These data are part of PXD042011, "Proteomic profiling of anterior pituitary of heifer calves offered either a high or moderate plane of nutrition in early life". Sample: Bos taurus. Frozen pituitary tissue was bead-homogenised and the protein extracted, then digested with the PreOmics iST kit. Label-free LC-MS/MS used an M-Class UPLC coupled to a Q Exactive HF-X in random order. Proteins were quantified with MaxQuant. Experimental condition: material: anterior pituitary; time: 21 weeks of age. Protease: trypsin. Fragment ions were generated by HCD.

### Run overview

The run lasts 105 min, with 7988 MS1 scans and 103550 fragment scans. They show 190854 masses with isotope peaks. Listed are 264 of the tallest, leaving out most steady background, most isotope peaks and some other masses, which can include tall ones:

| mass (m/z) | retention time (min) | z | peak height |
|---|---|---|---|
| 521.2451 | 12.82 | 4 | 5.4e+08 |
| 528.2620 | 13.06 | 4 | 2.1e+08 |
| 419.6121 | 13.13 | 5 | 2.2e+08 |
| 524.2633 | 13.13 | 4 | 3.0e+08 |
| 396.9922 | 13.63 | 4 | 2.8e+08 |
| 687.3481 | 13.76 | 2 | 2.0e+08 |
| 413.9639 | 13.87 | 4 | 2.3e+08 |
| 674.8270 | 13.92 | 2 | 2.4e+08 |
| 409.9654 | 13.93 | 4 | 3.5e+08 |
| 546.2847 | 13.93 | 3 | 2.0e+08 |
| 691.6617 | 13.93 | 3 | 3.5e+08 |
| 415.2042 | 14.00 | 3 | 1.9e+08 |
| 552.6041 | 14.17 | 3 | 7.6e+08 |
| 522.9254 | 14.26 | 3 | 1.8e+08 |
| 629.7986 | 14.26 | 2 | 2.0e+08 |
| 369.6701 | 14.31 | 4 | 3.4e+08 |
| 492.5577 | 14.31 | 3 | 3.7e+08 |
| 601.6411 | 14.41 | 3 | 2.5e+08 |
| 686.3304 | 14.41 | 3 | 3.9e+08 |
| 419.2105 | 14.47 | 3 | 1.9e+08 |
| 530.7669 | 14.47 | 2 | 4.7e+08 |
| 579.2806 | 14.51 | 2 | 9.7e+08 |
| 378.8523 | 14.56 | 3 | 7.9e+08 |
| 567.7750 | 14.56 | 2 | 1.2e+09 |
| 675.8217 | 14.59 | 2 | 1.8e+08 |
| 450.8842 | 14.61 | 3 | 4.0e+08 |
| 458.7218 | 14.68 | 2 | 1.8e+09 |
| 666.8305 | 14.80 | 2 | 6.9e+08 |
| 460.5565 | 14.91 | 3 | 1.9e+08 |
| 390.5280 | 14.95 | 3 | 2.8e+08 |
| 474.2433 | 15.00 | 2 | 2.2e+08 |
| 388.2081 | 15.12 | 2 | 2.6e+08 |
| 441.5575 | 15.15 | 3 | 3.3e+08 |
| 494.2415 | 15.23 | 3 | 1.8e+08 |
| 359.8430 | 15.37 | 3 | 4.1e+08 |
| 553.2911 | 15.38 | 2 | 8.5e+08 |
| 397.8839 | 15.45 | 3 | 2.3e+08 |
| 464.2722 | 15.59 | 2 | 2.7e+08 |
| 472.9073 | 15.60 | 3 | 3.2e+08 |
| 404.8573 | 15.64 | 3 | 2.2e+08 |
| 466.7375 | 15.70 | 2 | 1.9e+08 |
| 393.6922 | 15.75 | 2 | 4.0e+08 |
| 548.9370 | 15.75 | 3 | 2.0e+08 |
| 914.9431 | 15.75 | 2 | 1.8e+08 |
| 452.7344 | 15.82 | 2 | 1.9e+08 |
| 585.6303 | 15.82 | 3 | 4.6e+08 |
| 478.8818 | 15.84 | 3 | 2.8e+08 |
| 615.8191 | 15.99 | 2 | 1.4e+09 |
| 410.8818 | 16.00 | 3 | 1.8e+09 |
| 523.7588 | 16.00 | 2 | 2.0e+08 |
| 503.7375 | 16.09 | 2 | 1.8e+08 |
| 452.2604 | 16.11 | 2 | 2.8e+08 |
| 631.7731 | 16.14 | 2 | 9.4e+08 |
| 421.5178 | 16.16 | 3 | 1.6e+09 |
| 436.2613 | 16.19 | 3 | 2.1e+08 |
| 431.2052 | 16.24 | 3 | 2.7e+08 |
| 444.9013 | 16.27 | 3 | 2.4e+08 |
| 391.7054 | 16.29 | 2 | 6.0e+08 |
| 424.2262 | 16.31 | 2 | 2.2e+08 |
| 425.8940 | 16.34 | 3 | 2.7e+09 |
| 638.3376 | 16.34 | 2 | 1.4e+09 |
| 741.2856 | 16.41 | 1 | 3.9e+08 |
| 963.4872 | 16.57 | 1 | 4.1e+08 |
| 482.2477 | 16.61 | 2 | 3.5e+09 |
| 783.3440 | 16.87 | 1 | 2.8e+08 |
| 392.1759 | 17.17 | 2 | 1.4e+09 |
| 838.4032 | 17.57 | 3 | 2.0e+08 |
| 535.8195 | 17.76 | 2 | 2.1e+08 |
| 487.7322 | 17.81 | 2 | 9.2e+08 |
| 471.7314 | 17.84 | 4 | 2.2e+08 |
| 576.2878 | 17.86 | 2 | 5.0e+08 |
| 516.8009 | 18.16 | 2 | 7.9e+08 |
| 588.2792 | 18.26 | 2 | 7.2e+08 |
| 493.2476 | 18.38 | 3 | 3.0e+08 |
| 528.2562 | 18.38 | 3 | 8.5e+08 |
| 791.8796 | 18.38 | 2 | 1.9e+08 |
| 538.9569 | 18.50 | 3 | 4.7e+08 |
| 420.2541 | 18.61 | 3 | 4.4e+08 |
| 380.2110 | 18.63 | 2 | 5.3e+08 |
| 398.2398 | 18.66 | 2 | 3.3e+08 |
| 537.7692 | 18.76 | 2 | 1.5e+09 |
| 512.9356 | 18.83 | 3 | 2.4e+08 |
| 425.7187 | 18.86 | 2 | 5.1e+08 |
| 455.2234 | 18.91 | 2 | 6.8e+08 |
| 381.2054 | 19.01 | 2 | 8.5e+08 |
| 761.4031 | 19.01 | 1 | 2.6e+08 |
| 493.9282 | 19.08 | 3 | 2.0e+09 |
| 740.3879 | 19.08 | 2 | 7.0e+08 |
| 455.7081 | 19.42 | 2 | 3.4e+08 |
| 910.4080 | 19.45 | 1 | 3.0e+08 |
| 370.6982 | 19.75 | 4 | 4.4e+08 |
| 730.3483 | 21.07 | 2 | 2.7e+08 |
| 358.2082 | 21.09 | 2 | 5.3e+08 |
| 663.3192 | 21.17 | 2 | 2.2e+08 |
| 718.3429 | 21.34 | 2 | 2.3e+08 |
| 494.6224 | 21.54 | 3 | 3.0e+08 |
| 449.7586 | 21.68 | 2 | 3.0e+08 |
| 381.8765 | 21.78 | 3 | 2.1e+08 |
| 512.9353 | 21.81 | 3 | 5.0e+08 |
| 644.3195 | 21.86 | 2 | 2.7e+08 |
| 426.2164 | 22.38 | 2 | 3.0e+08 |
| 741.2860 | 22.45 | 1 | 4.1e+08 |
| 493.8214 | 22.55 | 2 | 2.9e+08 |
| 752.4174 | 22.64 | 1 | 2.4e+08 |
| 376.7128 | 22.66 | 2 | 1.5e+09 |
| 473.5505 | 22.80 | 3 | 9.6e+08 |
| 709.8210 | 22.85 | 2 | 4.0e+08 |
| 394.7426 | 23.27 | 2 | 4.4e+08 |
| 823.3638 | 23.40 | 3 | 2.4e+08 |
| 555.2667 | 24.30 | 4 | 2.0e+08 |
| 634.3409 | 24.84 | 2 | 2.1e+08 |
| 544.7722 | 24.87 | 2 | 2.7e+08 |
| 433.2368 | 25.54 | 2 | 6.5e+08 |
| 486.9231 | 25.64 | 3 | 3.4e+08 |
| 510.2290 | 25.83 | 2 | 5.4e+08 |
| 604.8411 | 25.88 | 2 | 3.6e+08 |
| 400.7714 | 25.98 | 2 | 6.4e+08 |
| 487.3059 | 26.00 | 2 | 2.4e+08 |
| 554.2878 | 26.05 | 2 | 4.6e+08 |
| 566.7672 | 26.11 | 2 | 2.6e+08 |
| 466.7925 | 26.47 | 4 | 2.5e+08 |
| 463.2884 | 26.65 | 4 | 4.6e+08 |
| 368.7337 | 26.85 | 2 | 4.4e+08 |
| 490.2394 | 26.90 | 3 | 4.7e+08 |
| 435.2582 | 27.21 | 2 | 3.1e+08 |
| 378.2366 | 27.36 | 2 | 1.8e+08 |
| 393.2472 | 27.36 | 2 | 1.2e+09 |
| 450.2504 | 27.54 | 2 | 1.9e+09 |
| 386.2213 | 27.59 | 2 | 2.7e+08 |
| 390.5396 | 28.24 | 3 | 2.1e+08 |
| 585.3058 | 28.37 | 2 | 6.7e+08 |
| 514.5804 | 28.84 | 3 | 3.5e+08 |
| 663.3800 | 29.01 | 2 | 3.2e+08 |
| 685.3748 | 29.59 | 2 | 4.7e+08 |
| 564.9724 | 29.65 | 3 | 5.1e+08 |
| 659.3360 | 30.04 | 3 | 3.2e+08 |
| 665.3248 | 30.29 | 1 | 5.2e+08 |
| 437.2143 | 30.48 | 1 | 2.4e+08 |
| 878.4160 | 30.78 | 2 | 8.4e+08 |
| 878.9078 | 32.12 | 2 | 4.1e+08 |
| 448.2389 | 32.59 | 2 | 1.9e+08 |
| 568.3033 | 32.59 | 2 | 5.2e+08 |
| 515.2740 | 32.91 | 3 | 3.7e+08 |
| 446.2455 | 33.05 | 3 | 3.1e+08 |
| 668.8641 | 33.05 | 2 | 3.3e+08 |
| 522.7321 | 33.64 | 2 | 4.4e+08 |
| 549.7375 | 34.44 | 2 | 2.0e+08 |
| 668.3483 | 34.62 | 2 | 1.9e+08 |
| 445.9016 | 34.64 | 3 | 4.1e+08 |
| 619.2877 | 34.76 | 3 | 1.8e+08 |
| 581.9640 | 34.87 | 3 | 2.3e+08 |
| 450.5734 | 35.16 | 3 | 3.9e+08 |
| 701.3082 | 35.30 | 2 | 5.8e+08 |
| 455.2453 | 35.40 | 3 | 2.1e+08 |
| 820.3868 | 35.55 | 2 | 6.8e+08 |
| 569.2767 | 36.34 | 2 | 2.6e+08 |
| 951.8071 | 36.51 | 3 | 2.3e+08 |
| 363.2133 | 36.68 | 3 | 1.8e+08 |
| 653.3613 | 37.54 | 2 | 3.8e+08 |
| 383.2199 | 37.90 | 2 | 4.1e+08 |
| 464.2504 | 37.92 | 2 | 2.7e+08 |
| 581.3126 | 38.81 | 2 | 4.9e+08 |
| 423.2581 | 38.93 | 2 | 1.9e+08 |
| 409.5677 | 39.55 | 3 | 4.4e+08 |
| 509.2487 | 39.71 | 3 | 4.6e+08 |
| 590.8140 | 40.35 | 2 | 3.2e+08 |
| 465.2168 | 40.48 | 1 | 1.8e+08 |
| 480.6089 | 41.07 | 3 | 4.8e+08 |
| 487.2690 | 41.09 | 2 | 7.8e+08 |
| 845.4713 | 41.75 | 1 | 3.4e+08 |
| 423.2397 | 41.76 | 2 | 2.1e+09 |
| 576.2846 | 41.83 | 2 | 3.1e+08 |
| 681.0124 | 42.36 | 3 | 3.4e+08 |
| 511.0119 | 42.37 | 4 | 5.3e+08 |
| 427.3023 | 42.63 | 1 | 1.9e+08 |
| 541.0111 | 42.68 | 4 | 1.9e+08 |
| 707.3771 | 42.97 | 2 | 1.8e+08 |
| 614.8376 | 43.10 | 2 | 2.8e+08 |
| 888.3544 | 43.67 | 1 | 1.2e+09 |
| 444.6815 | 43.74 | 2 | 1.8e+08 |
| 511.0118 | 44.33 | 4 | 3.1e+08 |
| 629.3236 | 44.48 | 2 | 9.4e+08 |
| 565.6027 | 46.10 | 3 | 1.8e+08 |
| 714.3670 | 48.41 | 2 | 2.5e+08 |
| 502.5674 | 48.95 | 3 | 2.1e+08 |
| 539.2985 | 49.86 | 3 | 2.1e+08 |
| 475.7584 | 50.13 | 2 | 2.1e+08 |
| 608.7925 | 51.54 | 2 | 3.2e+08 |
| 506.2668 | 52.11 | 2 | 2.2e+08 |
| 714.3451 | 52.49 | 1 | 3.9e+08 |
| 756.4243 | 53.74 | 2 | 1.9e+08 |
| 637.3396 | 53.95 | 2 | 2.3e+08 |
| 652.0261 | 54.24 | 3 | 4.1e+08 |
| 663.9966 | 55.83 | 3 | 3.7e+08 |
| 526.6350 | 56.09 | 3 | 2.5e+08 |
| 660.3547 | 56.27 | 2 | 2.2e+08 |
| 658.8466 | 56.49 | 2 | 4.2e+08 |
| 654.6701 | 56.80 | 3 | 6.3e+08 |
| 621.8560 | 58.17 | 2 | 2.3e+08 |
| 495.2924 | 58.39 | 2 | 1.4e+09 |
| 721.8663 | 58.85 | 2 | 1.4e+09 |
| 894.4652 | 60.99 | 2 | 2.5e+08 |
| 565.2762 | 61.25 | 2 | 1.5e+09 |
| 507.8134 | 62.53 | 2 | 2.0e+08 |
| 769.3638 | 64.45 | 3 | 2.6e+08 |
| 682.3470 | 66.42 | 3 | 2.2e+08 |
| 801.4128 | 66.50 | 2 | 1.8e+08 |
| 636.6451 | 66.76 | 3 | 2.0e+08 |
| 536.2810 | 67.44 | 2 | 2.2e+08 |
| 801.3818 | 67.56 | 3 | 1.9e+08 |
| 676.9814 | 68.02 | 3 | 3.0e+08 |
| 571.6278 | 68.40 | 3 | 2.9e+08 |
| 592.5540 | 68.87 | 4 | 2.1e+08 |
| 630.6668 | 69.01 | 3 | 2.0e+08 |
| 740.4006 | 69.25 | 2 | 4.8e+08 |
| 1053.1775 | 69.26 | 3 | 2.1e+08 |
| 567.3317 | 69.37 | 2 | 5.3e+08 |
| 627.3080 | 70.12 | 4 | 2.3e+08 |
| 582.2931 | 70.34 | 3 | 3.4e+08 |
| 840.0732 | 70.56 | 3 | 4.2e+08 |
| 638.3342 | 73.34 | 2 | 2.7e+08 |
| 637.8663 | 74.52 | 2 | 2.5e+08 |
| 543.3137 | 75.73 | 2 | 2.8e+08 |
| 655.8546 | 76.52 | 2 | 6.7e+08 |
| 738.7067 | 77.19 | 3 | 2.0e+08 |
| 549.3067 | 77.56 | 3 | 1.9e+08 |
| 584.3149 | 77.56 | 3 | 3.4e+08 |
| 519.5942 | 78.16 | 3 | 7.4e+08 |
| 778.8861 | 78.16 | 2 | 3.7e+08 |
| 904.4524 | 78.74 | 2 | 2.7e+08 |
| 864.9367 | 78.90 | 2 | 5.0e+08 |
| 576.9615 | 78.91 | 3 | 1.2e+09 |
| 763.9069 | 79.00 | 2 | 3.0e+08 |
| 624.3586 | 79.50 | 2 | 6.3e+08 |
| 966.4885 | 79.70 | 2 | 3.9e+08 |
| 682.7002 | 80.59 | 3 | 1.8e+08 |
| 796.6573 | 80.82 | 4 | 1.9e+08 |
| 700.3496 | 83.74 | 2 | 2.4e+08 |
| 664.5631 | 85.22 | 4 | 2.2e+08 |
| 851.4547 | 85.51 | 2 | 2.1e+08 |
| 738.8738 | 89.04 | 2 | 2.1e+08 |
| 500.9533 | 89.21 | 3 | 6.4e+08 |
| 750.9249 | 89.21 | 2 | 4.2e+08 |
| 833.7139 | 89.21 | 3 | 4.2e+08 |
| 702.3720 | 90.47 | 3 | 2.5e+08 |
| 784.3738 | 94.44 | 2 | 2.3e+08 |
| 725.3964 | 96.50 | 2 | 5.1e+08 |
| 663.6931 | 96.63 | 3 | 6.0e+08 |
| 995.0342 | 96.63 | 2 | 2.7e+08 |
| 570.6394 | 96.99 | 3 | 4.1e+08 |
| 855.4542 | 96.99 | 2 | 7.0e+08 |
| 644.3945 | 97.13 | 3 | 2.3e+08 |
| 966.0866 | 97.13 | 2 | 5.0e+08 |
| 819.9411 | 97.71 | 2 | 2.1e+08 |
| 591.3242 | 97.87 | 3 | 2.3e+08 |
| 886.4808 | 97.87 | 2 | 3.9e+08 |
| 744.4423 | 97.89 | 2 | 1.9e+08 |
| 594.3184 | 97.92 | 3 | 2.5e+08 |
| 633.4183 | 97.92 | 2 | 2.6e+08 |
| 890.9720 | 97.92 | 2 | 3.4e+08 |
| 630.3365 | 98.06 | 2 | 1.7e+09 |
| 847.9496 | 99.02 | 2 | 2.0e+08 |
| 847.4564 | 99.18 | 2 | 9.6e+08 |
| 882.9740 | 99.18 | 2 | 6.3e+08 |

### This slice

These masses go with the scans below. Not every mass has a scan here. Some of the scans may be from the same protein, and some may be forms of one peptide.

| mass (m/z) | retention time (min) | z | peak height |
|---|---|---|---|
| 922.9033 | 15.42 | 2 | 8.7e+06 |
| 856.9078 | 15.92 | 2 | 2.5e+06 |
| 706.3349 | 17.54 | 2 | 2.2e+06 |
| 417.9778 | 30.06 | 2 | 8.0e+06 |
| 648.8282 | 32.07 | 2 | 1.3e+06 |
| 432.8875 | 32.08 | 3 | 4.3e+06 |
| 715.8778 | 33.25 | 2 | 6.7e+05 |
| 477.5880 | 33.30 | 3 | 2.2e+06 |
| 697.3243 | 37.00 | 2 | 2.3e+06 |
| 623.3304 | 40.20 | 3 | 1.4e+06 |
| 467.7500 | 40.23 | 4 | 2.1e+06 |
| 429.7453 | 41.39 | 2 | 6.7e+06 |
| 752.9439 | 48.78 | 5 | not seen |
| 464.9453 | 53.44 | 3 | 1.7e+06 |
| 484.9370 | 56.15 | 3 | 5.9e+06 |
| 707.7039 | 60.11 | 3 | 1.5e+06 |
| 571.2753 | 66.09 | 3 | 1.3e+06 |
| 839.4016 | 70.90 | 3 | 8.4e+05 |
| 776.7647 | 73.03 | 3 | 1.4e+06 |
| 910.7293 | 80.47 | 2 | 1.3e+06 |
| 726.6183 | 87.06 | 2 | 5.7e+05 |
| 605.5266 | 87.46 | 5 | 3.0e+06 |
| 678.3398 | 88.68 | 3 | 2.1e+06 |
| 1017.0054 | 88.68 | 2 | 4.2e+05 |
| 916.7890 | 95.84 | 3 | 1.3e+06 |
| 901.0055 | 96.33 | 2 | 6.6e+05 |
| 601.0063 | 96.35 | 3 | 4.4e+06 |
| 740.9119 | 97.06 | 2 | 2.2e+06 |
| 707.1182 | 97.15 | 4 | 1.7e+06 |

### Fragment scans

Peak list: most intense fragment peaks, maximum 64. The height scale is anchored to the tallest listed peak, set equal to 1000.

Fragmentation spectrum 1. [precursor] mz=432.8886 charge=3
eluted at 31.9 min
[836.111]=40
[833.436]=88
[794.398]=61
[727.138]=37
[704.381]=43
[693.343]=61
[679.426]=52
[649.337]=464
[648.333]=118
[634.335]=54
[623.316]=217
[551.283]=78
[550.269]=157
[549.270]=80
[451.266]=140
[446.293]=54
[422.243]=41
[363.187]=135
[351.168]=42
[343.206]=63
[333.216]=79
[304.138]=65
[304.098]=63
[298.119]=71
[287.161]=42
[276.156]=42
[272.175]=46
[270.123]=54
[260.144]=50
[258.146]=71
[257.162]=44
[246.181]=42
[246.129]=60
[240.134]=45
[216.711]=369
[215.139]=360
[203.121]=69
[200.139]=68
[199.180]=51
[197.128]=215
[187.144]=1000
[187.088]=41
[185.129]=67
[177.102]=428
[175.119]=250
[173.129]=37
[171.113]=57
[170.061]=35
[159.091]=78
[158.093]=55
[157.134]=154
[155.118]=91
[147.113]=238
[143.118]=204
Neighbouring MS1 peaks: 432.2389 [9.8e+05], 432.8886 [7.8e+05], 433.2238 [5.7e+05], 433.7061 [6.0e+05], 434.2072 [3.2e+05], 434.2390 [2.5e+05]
Possible peptides:
1. GFMKEEEISVK (99%)
Source protein: Cystathionine beta-synthase (CBS, A0A3Q1LSY7)
Fragment annotation: 147.113 is y1, 246.181 is y2, 333.216 is y3, 446.293 is y4, 704.381 is y6, 833.436 is y7, 215.139 is y4-NH3²⁺, 187.088 is b2-H2O, 177.102 is a2

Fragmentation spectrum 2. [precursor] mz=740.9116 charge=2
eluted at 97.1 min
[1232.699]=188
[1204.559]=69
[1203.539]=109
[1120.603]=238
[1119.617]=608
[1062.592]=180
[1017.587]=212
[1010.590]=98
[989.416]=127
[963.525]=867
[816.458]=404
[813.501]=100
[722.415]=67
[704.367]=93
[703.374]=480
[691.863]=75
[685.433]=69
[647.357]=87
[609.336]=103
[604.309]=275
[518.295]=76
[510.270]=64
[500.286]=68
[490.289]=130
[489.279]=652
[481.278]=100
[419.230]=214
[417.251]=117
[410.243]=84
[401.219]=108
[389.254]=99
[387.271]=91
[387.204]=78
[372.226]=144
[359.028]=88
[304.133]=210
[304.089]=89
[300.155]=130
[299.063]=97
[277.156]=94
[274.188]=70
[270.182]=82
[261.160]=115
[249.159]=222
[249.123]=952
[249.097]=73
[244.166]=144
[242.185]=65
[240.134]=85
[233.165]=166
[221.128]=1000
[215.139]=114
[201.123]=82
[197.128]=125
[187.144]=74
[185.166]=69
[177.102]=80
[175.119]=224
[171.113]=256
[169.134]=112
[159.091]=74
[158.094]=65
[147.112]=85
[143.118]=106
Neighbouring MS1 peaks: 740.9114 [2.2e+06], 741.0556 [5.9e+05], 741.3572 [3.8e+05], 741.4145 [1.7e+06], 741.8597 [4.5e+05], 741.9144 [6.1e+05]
Possible peptides:
1. TFIGVFLVDGVTGR (99%)
Source protein: ER membrane protein complex subunit 1 (EMC1, A0A3Q1M901)
Fragment annotation: 175.119 is y1, 489.279 is y5, 604.309 is y6, 703.374 is y7, 816.458 is y8, 963.525 is y9, 1062.592 is y10, 1119.617 is y11, 1232.699 is y12, 249.123 is b2, 419.230 is b4, 518.295 is b5, 158.094 is y1-NH3, 401.219 is b4-H2O, 500.286 is b5-H2O, 647.357 is b6-H2O, 221.128 is a2, 143.118 is internal-IG-CO, 171.113 is internal-IG, 201.123 is internal-VT, 233.165 is internal-FI-CO, 261.160 is internal-FI, 270.182 is internal-IGV, 417.251 is internal-FIGV

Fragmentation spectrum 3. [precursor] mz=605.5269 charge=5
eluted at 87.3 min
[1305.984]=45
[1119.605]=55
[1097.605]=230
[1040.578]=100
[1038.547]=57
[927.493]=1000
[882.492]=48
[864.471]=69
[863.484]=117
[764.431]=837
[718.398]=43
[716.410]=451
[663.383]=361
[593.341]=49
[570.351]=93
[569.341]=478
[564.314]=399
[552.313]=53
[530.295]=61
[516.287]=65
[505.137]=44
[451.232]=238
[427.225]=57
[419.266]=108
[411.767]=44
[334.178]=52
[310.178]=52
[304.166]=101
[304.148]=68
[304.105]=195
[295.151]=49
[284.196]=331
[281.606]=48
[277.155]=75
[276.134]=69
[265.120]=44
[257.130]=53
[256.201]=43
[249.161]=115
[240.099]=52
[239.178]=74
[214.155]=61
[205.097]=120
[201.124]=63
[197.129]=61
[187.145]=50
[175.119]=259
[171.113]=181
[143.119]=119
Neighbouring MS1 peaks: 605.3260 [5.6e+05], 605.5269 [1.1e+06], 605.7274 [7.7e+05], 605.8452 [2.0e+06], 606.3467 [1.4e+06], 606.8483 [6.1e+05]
Possible peptides:
1. RLALDFFQQITTGVHYIHSEQLIHR as its M+1 isotope (90%)
Source protein: Interferon-induced, double-stranded RNA-activated protein kinase (EIF2AK2, F6Q5B6)
Fragment annotation: 175.119 is y1, 882.492 is y7, 530.295 is y13³⁺, 569.341 is b5, 716.410 is b6, 863.484 is b7, 1119.605 is b9, 864.471 is b15²⁺, 295.151 is y2-NH3, 552.313 is b5-NH3

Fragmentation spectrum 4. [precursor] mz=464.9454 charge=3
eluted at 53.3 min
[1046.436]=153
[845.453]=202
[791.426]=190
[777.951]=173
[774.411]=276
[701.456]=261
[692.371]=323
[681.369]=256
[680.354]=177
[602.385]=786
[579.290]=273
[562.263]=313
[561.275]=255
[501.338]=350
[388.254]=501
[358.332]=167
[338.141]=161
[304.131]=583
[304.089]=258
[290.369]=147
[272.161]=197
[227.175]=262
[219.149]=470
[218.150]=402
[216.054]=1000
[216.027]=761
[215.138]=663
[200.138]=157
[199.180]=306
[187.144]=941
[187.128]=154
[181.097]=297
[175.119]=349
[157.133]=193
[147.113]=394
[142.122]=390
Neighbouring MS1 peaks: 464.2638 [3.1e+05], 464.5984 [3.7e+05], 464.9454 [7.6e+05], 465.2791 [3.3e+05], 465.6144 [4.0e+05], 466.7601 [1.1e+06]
Possible peptides: no confident match

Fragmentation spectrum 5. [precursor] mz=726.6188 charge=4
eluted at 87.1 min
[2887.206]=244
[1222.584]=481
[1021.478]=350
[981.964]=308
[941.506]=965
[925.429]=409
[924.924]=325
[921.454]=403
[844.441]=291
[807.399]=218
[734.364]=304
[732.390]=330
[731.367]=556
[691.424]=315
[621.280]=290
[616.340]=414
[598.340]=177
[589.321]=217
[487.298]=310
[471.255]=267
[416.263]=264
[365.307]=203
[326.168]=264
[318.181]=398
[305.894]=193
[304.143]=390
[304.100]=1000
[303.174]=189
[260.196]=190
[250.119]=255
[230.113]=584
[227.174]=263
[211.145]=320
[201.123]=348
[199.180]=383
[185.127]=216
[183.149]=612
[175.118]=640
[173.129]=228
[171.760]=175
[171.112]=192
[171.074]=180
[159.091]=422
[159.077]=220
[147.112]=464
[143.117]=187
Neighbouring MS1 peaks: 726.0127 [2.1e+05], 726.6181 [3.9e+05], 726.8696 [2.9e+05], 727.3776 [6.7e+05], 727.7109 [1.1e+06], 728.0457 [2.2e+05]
Possible peptides:
1. RTLNPEFNERFEWELPLDEALQR as its M+1 isotope (65%)
2. RTLNPEFN[Deamidated]ERFEWELPLDEALQR (15%)
3. RTLN[Deamidated]PEFNERFEWELPLDEALQR (10%)
Source protein: Extended synaptotagmin-1 (ESYT1, A0AAF6DMB5)
Fragment annotation (best match): 175.118 is y1, 303.174 is y2, 416.263 is y3, 487.298 is y4, 616.340 is y5, 731.367 is y6, 844.441 is y7, 941.506 is y8, 471.255 is y8²⁺, 924.924 is b14²⁺, 1021.478 is b16-NH3²⁺, 326.168 is internal-PLD, 159.091 is imm(W), 925.429 is b14²⁺ iso1

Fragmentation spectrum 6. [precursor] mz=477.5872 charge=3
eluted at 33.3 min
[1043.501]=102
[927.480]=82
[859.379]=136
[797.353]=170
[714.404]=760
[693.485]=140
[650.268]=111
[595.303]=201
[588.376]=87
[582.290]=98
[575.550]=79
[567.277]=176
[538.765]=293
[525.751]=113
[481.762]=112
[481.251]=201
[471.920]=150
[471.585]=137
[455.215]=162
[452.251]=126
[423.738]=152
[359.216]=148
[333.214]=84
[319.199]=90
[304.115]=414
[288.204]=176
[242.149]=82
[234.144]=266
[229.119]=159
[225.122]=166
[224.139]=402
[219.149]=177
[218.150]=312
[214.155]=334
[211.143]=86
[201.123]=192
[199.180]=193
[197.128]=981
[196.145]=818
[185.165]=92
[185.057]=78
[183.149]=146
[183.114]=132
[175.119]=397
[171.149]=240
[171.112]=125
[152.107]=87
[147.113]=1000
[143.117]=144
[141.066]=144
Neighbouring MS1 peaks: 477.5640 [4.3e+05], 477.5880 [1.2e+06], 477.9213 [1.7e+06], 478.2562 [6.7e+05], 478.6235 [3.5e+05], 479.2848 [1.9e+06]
Possible peptides:
1. QLLDDEERLTAK (99%)
Source protein: Extended synaptotagmin-1 (ESYT1, A0AAF6DMB5)
Fragment annotation: 147.113 is y1, 218.150 is y2, 319.199 is y3, 588.376 is y5, 359.216 is y6²⁺, 423.738 is y7²⁺, 481.251 is y8²⁺, 538.765 is y9²⁺, 595.303 is y10²⁺, 242.149 is b2, 201.123 is y2-NH3, 224.139 is b2-H2O, 225.122 is b2-NH3, 452.251 is b4-H2O, 567.277 is b5-H2O, 214.155 is a2, 471.585 is precursor-H2O³⁺, 471.920 is precursor-H2O³⁺ iso1

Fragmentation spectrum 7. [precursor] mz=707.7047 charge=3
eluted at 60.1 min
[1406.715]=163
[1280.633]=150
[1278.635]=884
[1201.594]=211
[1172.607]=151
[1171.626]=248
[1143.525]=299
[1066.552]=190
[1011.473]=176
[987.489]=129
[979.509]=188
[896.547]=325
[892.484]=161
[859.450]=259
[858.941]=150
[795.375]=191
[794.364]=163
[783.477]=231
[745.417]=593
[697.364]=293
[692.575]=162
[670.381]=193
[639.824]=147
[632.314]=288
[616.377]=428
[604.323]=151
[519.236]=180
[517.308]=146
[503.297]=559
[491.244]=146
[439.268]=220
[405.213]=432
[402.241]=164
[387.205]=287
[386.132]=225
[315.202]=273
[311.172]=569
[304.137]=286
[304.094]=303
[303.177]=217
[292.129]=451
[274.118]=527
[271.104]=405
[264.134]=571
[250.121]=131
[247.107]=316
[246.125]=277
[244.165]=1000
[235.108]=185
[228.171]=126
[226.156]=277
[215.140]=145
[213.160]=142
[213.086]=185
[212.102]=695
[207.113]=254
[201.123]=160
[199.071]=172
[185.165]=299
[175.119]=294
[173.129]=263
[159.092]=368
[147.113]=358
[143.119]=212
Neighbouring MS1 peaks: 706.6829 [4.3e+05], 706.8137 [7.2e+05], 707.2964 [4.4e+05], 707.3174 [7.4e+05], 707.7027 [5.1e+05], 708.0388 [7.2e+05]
Possible peptides:
1. QYLPNVKPDSSFELTVQR (99%)
Source protein: ER membrane protein complex subunit 1 (EMC1, A0A3Q1M901)
Fragment annotation: 175.119 is y1, 303.177 is y2, 402.241 is y3, 503.297 is y4, 616.377 is y5, 745.417 is y6, 892.484 is y7, 979.509 is y8, 1066.552 is y9, 1278.635 is y11, 639.824 is y11²⁺, 1406.715 is y12, 858.941 is y15²⁺, 292.129 is b2, 405.213 is b3, 274.118 is b2-H2O, 387.205 is b3-H2O, 697.364 is b6-H2O, 264.134 is a2, 311.172 is internal-PNV, 439.268 is internal-PNVK
Likely co-fragmented peptide: AYFHLLNQIAPK [z=2] - 147.113 is y1, 235.108 is b2, 244.165 is y2, 315.202 is y3, 519.236 is b4, 632.314 is b5, 783.477 is y7, 859.450 is b7, 1171.626 is b10

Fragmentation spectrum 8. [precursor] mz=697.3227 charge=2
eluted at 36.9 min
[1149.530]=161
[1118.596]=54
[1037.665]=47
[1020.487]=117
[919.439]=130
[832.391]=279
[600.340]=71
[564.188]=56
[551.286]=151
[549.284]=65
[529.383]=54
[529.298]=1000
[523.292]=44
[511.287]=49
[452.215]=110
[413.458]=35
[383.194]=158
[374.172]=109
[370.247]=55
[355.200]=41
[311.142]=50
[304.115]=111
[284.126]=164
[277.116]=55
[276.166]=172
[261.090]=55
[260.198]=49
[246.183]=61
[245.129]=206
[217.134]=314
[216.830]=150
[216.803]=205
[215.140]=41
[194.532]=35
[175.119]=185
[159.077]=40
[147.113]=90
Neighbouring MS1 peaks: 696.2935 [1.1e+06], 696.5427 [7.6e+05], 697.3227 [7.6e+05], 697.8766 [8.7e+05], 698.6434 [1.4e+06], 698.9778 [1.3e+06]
Possible peptides:
1. PFETSPADTLC[Carbamidomethyl]R (99%)
Source protein: Cystathionine beta-synthase (CBS, A0A3Q1LSY7)
Fragment annotation: 175.119 is y1, 549.284 is y4, 832.391 is y7, 919.439 is y8, 1020.487 is y9, 1149.530 is y10, 245.129 is b2, 374.172 is b3, 217.134 is a2, 284.126 is internal-PAD

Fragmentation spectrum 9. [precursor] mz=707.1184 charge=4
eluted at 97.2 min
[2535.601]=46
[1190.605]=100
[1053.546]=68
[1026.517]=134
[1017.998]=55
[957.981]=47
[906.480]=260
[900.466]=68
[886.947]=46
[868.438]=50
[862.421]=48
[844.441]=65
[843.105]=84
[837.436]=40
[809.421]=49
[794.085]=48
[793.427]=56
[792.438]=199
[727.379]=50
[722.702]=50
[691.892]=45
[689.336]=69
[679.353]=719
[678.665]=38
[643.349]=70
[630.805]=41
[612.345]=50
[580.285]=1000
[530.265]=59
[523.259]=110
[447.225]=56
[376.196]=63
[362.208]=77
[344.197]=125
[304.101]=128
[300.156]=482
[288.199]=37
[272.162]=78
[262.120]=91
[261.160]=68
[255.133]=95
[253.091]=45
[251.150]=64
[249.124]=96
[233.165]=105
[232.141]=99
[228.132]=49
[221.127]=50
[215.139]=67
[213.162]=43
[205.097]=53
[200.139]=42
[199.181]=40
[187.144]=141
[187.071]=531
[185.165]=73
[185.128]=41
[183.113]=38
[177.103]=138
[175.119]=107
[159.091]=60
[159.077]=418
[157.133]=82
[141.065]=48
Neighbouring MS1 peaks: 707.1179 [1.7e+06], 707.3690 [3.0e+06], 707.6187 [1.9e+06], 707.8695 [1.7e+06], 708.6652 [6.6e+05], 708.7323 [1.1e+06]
Possible peptides:
1. DALFTILHDLRPQDHFNIVGFSNR (99%)
Source protein: Inter-alpha-trypsin inhibitor heavy chain H5 (ITIH5, A2VE29)
Fragment annotation: 175.119 is y1, 376.196 is y3, 523.259 is y4, 580.285 is y5, 679.353 is y6, 792.438 is y7, 906.480 is y8, 1053.546 is y9, 1190.605 is y10, 900.466 is y15²⁺, 957.981 is y16²⁺, 187.071 is b2, 300.156 is b3, 447.225 is b4, 1026.517 is b9, 886.947 is b15²⁺, 1017.998 is y17-NH3²⁺, 530.265 is b5-H2O, 643.349 is b6-H2O, 809.421 is b14-H2O²⁺, 159.077 is a2, 272.162 is a3, 157.133 is internal-AL-CO, 177.103 is internal-GF-CO, 185.128 is internal-AL, 185.165 is internal-IV-CO, 187.144 is internal-TI-CO, 205.097 is internal-GF, 213.162 is internal-IV, 215.139 is internal-TI, 221.127 is internal-FT-CO, 233.165 is internal-LF-CO, 249.124 is internal-FT, 251.150 is internal-LH, 253.091 is internal-HD, 261.160 is internal-LF, 262.120 is internal-FN, 344.197 is internal-LFT-H2O, 362.208 is internal-LFT

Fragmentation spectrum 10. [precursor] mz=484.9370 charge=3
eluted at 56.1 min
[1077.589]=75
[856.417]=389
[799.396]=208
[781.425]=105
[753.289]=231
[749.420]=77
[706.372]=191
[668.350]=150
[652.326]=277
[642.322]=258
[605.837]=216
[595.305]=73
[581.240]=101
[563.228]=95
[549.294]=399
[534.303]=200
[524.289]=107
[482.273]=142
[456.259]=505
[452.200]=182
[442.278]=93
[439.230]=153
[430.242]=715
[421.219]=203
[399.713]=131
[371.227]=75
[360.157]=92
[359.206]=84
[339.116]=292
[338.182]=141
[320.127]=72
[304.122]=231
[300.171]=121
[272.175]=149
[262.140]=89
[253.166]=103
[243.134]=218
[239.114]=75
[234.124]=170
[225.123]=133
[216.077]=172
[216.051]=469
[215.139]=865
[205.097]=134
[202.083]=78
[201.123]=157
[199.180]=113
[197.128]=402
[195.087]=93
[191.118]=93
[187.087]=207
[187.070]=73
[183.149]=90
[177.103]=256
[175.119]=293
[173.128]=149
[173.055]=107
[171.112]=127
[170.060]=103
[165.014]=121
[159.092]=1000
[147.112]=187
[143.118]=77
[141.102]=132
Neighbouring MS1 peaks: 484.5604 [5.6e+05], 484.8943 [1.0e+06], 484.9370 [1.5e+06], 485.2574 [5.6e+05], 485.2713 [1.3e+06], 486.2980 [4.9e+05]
Possible peptides:
1. ELLWIRPDAPSR (99%)
Source protein: Cystathionine beta-synthase (CBS, A0A3Q1LSY7)
Fragment annotation: 175.119 is y1, 359.206 is y3, 430.242 is y4, 642.322 is y6, 399.713 is y7²⁺, 456.259 is y8²⁺, 549.294 is y9²⁺, 605.837 is y10²⁺, 243.134 is b2, 225.123 is b2-H2O, 524.289 is b4-H2O, 1077.589 is b9-NH3, 215.139 is a2, 482.273 is internal-IRPD, 159.092 is imm(W)

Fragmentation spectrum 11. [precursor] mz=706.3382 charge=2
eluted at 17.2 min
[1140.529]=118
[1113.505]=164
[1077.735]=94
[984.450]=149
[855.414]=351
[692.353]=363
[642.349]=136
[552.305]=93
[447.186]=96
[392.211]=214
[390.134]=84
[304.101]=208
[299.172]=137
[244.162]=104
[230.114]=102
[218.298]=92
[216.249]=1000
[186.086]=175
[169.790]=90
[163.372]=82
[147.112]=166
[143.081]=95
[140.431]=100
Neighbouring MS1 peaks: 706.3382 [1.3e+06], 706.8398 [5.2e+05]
Possible peptides:
1. IGQEEYGSGVGSTK (90%)
Source protein: Interferon-induced, double-stranded RNA-activated protein kinase (EIF2AK2, F6Q5B6)
Fragment annotation: 147.112 is y1, 392.211 is y4, 692.353 is y8, 855.414 is y9, 984.450 is y10, 1113.505 is y11, 299.172 is b3

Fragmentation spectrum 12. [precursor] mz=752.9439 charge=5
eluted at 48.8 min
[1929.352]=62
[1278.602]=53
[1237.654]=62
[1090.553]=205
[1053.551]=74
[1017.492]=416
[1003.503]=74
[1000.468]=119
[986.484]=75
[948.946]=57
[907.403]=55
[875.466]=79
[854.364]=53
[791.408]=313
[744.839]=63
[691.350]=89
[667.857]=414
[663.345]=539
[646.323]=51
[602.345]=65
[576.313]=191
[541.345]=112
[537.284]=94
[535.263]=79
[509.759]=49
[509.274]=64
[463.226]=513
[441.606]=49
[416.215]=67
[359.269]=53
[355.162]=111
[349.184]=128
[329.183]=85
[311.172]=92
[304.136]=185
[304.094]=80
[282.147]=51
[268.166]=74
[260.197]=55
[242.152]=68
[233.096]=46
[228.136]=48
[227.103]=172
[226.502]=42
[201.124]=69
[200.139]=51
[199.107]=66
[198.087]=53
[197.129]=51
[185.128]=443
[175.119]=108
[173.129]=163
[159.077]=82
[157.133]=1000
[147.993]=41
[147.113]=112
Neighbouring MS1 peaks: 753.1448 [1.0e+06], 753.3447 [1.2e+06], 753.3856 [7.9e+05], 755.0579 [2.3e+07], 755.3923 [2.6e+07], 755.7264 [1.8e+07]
Possible peptides:
1. ALATLNHPNIVHYHNC[Carbamidomethyl]WDGHDYDPEQSLNSSR (90%)
Source protein: a variant or close relative of Interferon-induced, double-stranded RNA-activated protein kinase (EIF2AK2, F6Q5B6)
Fragment annotation: 175.119 is y1, 349.184 is y3, 463.226 is y4, 576.313 is y5, 663.345 is y6, 791.408 is y7, 1017.492 is y9, 185.128 is b2, 646.323 is y6-NH3, 1000.468 is y9-NH3, 157.133 is a2, 173.129 is internal-SL-CO, 199.107 is internal-PE-CO, 200.139 is internal-LN-CO, 201.124 is internal-SL, 227.103 is internal-PE, 228.136 is internal-LN, 311.172 is internal-TLN-H2O, 329.183 is internal-TLN, 355.162 is internal-PEQ

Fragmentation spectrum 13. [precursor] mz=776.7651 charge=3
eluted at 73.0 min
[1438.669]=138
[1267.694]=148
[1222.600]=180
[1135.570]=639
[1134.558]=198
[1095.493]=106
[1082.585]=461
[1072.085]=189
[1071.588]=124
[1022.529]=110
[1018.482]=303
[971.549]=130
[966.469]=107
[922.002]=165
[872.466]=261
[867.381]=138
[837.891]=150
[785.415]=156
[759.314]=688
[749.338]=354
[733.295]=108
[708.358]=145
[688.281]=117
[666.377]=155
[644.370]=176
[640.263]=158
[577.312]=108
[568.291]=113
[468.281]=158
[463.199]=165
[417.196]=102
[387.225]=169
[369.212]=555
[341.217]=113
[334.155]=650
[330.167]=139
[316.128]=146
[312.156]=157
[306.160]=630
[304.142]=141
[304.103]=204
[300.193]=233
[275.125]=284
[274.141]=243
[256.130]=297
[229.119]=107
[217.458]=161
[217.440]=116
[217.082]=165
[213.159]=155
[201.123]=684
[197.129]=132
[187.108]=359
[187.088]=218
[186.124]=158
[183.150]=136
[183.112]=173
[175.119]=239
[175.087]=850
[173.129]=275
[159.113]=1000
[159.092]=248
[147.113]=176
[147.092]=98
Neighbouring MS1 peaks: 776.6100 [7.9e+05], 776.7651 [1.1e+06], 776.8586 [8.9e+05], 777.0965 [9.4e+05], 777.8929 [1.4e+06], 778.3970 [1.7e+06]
Possible peptides:
1. SVSLVVFLTDGKPTVGETHTLK (90%)
Source protein: a variant or close relative of Inter-alpha-trypsin inhibitor heavy chain H5 (ITIH5, A2VE29)
Fragment annotation: 147.113 is y1, 785.415 is y7, 1082.585 is y10, 1267.694 is y12, 872.466 is y16²⁺, 922.002 is y17²⁺, 971.549 is y18²⁺, 1071.588 is y20²⁺, 187.108 is b2, 274.141 is b3, 387.225 is b4, 256.130 is b3-H2O, 369.212 is b4-H2O, 468.281 is b5-H2O, 159.113 is a2, 300.193 is internal-VSL, 312.156 is internal-LTD-H2O, 330.167 is internal-LTD, 1072.085 is y20²⁺ iso1

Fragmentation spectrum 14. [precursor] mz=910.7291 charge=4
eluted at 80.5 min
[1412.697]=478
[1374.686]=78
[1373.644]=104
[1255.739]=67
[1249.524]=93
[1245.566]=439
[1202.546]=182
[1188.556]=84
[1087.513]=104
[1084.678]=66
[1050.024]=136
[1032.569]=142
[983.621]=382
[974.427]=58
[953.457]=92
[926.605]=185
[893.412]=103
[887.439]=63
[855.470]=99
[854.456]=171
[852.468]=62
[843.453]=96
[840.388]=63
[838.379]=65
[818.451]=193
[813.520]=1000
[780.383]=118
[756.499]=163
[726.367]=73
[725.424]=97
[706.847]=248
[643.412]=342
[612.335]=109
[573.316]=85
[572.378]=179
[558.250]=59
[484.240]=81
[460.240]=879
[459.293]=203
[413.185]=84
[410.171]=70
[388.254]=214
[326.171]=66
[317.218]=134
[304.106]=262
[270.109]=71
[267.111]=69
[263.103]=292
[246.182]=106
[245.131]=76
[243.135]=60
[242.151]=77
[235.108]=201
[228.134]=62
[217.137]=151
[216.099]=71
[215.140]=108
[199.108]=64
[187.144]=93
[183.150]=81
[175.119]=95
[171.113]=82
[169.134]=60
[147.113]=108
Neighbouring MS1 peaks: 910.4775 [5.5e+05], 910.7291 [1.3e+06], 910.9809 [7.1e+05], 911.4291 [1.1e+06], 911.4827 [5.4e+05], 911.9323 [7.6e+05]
Possible peptides:
1. MIEDAEREGTIKPGDTIIEPTSGNTGIGLALAAAVK as its M+1 isotope (90%)
Source protein: Cystathionine beta-synthase (CBS, A0A3Q1LSY7)
Fragment annotation: 147.113 is y1, 246.182 is y2, 317.218 is y3, 388.254 is y4, 459.293 is y5, 572.378 is y6, 643.412 is y7, 756.499 is y8, 813.520 is y9, 926.605 is y10, 983.621 is y11, 1084.678 is y12, 1255.739 is y14, 245.131 is b2, 974.427 is b8, 1245.566 is b11, 1050.024 is b19²⁺, 217.137 is a2, 171.113 is internal-GI, 187.144 is internal-TI-CO, 199.108 is internal-PT, 215.140 is internal-TI, 216.099 is internal-NT, 228.134 is internal-GIG, 242.151 is internal-GLA, 243.135 is internal-IE, 270.109 is internal-PGD, 484.240 is internal-PGDTI, 558.250 is internal-PTSGNT

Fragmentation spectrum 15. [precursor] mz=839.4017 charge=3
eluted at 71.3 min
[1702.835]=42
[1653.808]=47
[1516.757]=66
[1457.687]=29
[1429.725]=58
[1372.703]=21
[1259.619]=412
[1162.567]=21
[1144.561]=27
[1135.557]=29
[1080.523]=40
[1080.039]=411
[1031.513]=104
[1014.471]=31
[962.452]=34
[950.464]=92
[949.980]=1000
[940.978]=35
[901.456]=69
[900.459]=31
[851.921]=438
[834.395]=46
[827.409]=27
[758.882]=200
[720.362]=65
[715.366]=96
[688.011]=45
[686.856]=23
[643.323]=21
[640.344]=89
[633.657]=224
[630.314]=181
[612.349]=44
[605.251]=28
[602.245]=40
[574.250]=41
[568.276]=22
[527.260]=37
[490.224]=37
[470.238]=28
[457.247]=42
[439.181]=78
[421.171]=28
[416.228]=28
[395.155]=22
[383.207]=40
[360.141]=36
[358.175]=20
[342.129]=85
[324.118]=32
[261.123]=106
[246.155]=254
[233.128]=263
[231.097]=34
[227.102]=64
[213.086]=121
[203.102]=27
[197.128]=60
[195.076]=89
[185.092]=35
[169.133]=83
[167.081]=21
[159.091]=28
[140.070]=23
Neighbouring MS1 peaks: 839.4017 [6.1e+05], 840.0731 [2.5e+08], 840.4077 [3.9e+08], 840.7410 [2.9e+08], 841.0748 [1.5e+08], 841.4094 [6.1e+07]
Possible peptides: unknown
Several fragments fit a peptide of similar m/z: ETEPYPVWSGLPSLQTKDEDAR [z=3] - 231.097 is b2, 246.155 is y2, 360.141 is b3, 490.224 is y4, 605.251 is y5, 834.395 is y7, 962.452 is y8, 1162.567 is y10, 1259.619 is y11, 1372.703 is y12, 1429.725 is y13, 1516.757 is y14, 1702.835 is y15

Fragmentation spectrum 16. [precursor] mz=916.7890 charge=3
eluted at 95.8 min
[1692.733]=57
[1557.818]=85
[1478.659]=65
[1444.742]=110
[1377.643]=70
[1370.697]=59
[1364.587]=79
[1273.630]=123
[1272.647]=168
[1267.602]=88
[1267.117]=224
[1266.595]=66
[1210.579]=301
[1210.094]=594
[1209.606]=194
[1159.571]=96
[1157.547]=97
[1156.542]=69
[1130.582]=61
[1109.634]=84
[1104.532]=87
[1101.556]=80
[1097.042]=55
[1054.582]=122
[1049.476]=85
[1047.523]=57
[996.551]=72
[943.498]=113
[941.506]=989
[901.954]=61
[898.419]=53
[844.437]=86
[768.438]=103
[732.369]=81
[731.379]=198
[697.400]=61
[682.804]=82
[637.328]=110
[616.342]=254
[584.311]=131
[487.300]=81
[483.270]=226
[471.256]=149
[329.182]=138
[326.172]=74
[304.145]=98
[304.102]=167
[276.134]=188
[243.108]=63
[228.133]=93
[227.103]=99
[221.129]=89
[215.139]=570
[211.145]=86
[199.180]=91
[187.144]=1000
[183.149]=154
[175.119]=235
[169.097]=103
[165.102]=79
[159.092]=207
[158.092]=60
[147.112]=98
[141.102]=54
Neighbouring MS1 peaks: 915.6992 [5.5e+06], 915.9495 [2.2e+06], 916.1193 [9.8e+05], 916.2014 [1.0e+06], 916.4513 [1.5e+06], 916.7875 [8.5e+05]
Possible peptides:
1. TLNPEFNERFEWELPLDEALQR as its M+2 isotope (90%)
Source protein: Extended synaptotagmin-1 (ESYT1, A0AAF6DMB5)
Fragment annotation: 175.119 is y1, 487.300 is y4, 616.342 is y5, 731.379 is y6, 844.437 is y7, 941.506 is y8, 471.256 is y8²⁺, 1054.582 is y9, 1209.606 is y19²⁺, 1266.595 is y20²⁺, 215.139 is b2, 329.182 is b3, 1377.643 is b11, 158.092 is y1-NH3, 1157.547 is b19-NH3²⁺, 187.144 is a2, 183.149 is internal-LP-CO, 211.145 is internal-LP, 227.103 is internal-PE, 228.133 is internal-LN, 326.172 is internal-PLD, 159.092 is imm(W)

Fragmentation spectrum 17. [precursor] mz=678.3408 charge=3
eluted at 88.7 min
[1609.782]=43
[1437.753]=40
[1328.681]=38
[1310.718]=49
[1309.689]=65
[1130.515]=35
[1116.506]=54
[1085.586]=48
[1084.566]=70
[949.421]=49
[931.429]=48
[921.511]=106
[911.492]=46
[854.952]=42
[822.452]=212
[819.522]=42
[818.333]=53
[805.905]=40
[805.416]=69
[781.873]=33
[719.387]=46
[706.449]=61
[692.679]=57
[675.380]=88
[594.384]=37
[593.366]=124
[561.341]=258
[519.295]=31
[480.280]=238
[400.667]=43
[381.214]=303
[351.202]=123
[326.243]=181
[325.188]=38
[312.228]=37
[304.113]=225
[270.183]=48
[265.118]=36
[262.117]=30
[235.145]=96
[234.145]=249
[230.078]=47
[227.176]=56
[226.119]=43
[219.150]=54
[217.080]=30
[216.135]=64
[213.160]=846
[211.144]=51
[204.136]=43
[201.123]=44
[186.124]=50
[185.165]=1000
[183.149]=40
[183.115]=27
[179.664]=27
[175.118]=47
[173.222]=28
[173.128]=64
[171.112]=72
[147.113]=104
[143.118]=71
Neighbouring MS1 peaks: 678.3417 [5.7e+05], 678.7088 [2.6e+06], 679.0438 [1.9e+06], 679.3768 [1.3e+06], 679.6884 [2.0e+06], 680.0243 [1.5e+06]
Possible peptides:
1. DKETGMSSLYVFNPIFGK (90%)
Source protein: ER membrane protein complex subunit 1 (EMC1, A0A3Q1M901)
Fragment annotation: 147.113 is y1, 204.136 is y2, 351.202 is y3, 561.341 is y5, 675.380 is y6, 822.452 is y7, 921.511 is y8, 1084.566 is y9, 949.421 is b9, 186.124 is y2-H2O, 805.416 is y7-NH3, 226.119 is b2-H2O, 818.333 is b8-H2O, 931.429 is b9-H2O, 216.135 is a2, 325.188 is internal-NPI

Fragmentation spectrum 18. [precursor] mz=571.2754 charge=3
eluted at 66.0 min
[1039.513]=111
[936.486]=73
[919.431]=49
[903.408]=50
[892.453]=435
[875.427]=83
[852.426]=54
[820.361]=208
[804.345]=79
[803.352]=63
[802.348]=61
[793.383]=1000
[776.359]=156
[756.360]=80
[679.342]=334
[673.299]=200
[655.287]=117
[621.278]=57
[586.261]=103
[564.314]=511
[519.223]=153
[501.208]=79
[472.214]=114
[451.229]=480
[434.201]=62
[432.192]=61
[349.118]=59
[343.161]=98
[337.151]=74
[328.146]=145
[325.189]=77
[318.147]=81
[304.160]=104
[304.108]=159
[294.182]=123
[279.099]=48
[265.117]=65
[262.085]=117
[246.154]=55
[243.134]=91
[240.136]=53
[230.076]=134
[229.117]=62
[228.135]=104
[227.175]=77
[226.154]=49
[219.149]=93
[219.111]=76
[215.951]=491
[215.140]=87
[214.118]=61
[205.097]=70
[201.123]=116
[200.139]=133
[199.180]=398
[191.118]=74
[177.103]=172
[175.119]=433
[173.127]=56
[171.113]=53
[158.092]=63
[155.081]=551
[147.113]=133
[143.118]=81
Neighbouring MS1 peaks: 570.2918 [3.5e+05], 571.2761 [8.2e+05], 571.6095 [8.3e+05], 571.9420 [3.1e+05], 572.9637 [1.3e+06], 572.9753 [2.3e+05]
Possible peptides: no peptide assigned

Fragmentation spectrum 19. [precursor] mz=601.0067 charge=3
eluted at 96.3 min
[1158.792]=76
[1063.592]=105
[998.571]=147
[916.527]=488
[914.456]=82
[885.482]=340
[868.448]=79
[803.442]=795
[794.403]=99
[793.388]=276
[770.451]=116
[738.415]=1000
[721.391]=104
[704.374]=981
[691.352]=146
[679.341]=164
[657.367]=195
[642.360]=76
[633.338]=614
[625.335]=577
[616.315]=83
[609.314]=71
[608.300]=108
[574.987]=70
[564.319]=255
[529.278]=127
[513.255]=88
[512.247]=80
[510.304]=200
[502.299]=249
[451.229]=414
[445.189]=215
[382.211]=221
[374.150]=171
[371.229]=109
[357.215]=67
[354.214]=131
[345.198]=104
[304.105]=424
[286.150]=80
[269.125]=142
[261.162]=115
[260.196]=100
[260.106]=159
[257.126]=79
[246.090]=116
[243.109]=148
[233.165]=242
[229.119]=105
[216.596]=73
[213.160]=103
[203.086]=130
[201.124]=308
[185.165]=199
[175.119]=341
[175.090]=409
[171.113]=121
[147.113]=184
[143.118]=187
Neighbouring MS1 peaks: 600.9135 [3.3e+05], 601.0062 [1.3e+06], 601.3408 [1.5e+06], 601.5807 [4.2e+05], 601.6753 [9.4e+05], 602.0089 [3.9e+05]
Possible peptides:
1. DLKPGNIFLVAMNQIK (99%)
Source protein: Interferon-induced, double-stranded RNA-activated protein kinase (EIF2AK2, F6Q5B6)
Fragment annotation: 147.113 is y1, 260.196 is y2, 502.299 is y4, 633.338 is y5, 704.374 is y6, 803.442 is y7, 916.527 is y8, 1063.592 is y9, 229.119 is b2, 357.215 is b3, 625.335 is b6, 738.415 is b7, 885.482 is b8, 998.571 is b9, 371.229 is y3-NH3, 616.315 is y5-NH3, 608.300 is b6-NH3, 721.391 is b7-NH3, 868.448 is b8-NH3, 201.124 is a2, 143.118 is internal-VA-CO, 171.113 is internal-VA, 175.090 is internal-AM-CO, 185.165 is internal-LV-CO, 203.086 is internal-AM, 213.160 is internal-LV, 233.165 is internal-IF-CO, 243.109 is internal-NQ, 246.090 is internal-MN, 261.162 is internal-IF, 269.125 is internal-PGN, 374.150 is internal-MNQ, 382.211 is internal-PGNI, 445.189 is internal-AMNQ, 529.278 is internal-PGNIF, 642.360 is internal-PGNIFL

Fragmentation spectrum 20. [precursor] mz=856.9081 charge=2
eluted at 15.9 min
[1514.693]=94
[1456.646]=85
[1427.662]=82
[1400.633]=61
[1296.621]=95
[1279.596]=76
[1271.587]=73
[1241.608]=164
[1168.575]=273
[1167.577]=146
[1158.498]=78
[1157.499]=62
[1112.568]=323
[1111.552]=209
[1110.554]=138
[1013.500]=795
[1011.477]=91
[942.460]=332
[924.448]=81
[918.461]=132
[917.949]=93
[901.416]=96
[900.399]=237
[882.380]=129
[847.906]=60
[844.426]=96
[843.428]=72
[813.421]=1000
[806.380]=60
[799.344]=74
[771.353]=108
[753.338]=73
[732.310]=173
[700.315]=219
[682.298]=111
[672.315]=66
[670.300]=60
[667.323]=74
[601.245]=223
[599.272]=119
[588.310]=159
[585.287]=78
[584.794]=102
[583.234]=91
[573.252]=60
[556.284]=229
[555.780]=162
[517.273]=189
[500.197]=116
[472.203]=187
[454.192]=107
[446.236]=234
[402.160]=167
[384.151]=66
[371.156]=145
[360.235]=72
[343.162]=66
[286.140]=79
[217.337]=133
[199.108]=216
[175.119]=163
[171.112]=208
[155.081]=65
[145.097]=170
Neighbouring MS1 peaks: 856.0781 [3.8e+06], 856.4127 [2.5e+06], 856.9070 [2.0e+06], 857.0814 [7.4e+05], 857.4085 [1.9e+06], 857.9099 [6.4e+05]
Possible peptides:
1. TPSGEEVAEPQAAGGGQK (99%)
Source protein: C-type natriuretic peptide (NPPC, P55206)
Fragment annotation: 446.236 is y5, 517.273 is y6, 588.310 is y7, 813.421 is y9, 942.460 is y10, 1013.500 is y11, 1112.568 is y12, 1241.608 is y13, 1427.662 is y15, 1514.693 is y16, 806.380 is y17²⁺, 199.108 is b2, 286.140 is b3, 343.162 is b4, 472.203 is b5, 601.245 is b6, 700.315 is b7, 771.353 is b8, 900.399 is b9, 924.448 is y10-H2O, 454.192 is b5-H2O, 583.234 is b6-H2O, 682.298 is b7-H2O, 753.338 is b8-H2O, 882.380 is b9-H2O, 171.112 is a2, 573.252 is a6, 672.315 is a7, 847.906 is precursor-H2O²⁺, 371.156 is internal-PSGE, 500.197 is internal-PSGEE

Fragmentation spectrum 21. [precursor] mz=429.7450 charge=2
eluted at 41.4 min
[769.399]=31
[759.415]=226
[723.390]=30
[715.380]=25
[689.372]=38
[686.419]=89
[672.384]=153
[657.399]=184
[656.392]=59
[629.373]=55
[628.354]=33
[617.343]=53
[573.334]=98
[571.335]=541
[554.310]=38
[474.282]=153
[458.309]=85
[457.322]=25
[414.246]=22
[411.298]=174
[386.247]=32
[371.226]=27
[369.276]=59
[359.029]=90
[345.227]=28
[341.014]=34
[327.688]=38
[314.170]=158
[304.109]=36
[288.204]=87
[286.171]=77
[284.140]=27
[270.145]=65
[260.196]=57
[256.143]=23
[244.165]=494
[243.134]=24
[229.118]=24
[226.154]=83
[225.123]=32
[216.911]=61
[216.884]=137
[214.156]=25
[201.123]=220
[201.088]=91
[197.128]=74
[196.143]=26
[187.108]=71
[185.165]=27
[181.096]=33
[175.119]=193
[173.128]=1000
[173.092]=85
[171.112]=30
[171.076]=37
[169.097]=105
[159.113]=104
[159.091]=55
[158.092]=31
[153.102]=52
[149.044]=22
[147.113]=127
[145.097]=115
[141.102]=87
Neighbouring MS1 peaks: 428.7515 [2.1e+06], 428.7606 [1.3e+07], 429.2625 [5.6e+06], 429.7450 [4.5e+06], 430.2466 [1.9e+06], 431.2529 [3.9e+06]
Possible peptides:
1. VSTPWLR (99%)
Source protein: ER membrane protein complex subunit 1 (EMC1, A0A3Q1M901)
Fragment annotation: 175.119 is y1, 288.204 is y2, 474.282 is y3, 571.335 is y4, 286.171 is y4²⁺, 672.384 is y5, 759.415 is y6, 187.108 is b2, 158.092 is y1-NH3, 554.310 is y4-NH3, 327.688 is y5-H2O²⁺, 169.097 is b2-H2O, 270.145 is b3-H2O, 159.113 is a2, 159.091 is imm(W)
Likely co-fragmented peptide: TAIDLIGR [z=2] - 173.092 is b2, 345.227 is y3, 458.309 is y4, 573.334 is y5, 686.419 is y6

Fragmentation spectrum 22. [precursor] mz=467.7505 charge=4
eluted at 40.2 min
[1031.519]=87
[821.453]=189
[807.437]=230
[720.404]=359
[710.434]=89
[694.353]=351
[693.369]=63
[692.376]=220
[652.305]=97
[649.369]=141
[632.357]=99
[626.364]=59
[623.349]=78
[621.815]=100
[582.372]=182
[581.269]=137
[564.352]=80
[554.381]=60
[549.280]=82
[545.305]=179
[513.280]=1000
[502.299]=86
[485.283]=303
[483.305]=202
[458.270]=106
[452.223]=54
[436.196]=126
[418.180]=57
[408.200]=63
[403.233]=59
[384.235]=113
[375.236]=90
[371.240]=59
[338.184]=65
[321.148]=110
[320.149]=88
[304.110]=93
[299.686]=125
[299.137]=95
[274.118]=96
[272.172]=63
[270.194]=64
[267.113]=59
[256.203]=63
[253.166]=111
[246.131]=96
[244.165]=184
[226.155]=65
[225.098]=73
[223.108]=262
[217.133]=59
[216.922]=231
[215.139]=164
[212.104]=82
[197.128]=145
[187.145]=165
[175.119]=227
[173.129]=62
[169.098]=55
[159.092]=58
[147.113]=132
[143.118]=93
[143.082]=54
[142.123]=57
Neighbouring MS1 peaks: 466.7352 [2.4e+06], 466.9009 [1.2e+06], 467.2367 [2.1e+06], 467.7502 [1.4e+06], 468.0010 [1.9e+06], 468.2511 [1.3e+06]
Possible peptides:
1. LRNEIPNSHILDQYR (99%)
Source protein: Cystathionine beta-synthase (CBS, A0A3Q1LSY7)
Fragment annotation: 175.119 is y1, 338.184 is y2, 581.269 is y4, 694.353 is y5, 807.437 is y6, 1031.519 is y8, 621.815 is y10²⁺, 270.194 is b2, 384.235 is b3, 513.280 is b4, 626.364 is b5, 253.166 is b2-NH3, 693.369 is b12-NH3²⁺, 485.283 is a4, 299.137 is internal-PNS, 436.196 is internal-PNSH, 452.223 is internal-NSHI, 549.280 is internal-PNSHI
Likely co-fragmented peptide: VRVGAVQFSSVPR [z=3] - 272.172 is y2, 371.240 is y3, 458.270 is y4, 483.305 is b5, 545.305 is y5, 582.372 is b6, 692.376 is y6, 710.434 is b7

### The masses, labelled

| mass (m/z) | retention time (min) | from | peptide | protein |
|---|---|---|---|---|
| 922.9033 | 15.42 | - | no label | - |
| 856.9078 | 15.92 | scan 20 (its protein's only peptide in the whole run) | TPSGEEVAEPQAAGGGQK | NPPC (rests on one peptide) |
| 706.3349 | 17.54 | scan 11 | IGQEEYGSGVGSTK | EIF2AK2 |
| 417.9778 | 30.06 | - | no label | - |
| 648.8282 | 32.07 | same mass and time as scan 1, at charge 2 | GFMKEEEISVK | CBS |
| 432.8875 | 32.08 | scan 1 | GFMKEEEISVK | CBS |
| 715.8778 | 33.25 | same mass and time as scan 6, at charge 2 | QLLDDEERLTAK | ESYT1 |
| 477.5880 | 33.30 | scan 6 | QLLDDEERLTAK | ESYT1 |
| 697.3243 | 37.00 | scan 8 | PFETSPADTLC[Carbamidomethyl]R | CBS |
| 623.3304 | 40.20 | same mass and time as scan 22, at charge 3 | LRNEIPNSHILDQYR | CBS |
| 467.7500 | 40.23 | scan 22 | LRNEIPNSHILDQYR | CBS |
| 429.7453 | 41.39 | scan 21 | VSTPWLR | EMC1 |
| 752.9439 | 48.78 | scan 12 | ALATLNHPNIVHYHNC[Carbamidomethyl]WDGHDYDPEQSLNSSR | a variant or close relative of EIF2AK2 |
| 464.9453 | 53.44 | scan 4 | no label | - |
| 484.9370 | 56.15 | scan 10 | ELLWIRPDAPSR | CBS |
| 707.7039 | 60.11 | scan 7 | QYLPNVKPDSSFELTVQR | EMC1 |
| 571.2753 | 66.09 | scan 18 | no label | - |
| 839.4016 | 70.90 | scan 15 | no label | - |
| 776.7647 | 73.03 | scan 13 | SVSLVVFLTDGKPTVGETHTLK | a variant or close relative of ITIH5 |
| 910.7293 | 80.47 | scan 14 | MIEDAEREGTIKPGDTIIEPTSGNTGIGLALAAAVK as its M+1 isotope | CBS |
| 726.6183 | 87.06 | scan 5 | RTLNPEFNERFEWELPLDEALQR as its M+1 isotope (uncertain) | ESYT1 |
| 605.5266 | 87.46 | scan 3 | RLALDFFQQITTGVHYIHSEQLIHR as its M+1 isotope | EIF2AK2 |
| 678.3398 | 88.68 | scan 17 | DKETGMSSLYVFNPIFGK | EMC1 |
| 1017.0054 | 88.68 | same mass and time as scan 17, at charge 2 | DKETGMSSLYVFNPIFGK | EMC1 |
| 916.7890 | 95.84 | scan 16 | TLNPEFNERFEWELPLDEALQR as its M+2 isotope | ESYT1 |
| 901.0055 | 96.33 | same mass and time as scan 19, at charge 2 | DLKPGNIFLVAMNQIK | EIF2AK2 |
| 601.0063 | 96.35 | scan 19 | DLKPGNIFLVAMNQIK | EIF2AK2 |
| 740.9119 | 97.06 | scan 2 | TFIGVFLVDGVTGR | EMC1 |
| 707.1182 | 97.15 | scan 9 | DALFTILHDLRPQDHFNIVGFSNR | ITIH5 |

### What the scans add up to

- Scans 1, 8, 10, 14 and 22: 5 peptides of Cystathionine beta-synthase (CBS, A0A3Q1LSY7). These scans cover residues 27-38, 67-78, 153-188, 237-251 and 422-432 of its 596 residues.
- Scans 2, 7, 17 and 21: 4 peptides of ER membrane protein complex subunit 1 (EMC1, A0A3Q1M901). These scans cover residues 256-262, 602-619, 636-653 and 798-811 of its 1036 residues.
- Scans 3, 11, 12 and 19: 4 peptides of Interferon-induced, double-stranded RNA-activated protein kinase (EIF2AK2, F6Q5B6) or of its close relatives.
- Scans 5, 6 and 16: 3 peptides of Extended synaptotagmin-1 (ESYT1, A0AAF6DMB5). These scans cover residues 111-122 and 1043-1065 of its 1116 residues.
- Scans 9 and 13: 2 peptides of Inter-alpha-trypsin inhibitor heavy chain H5 (ITIH5, A2VE29) or of its close relatives.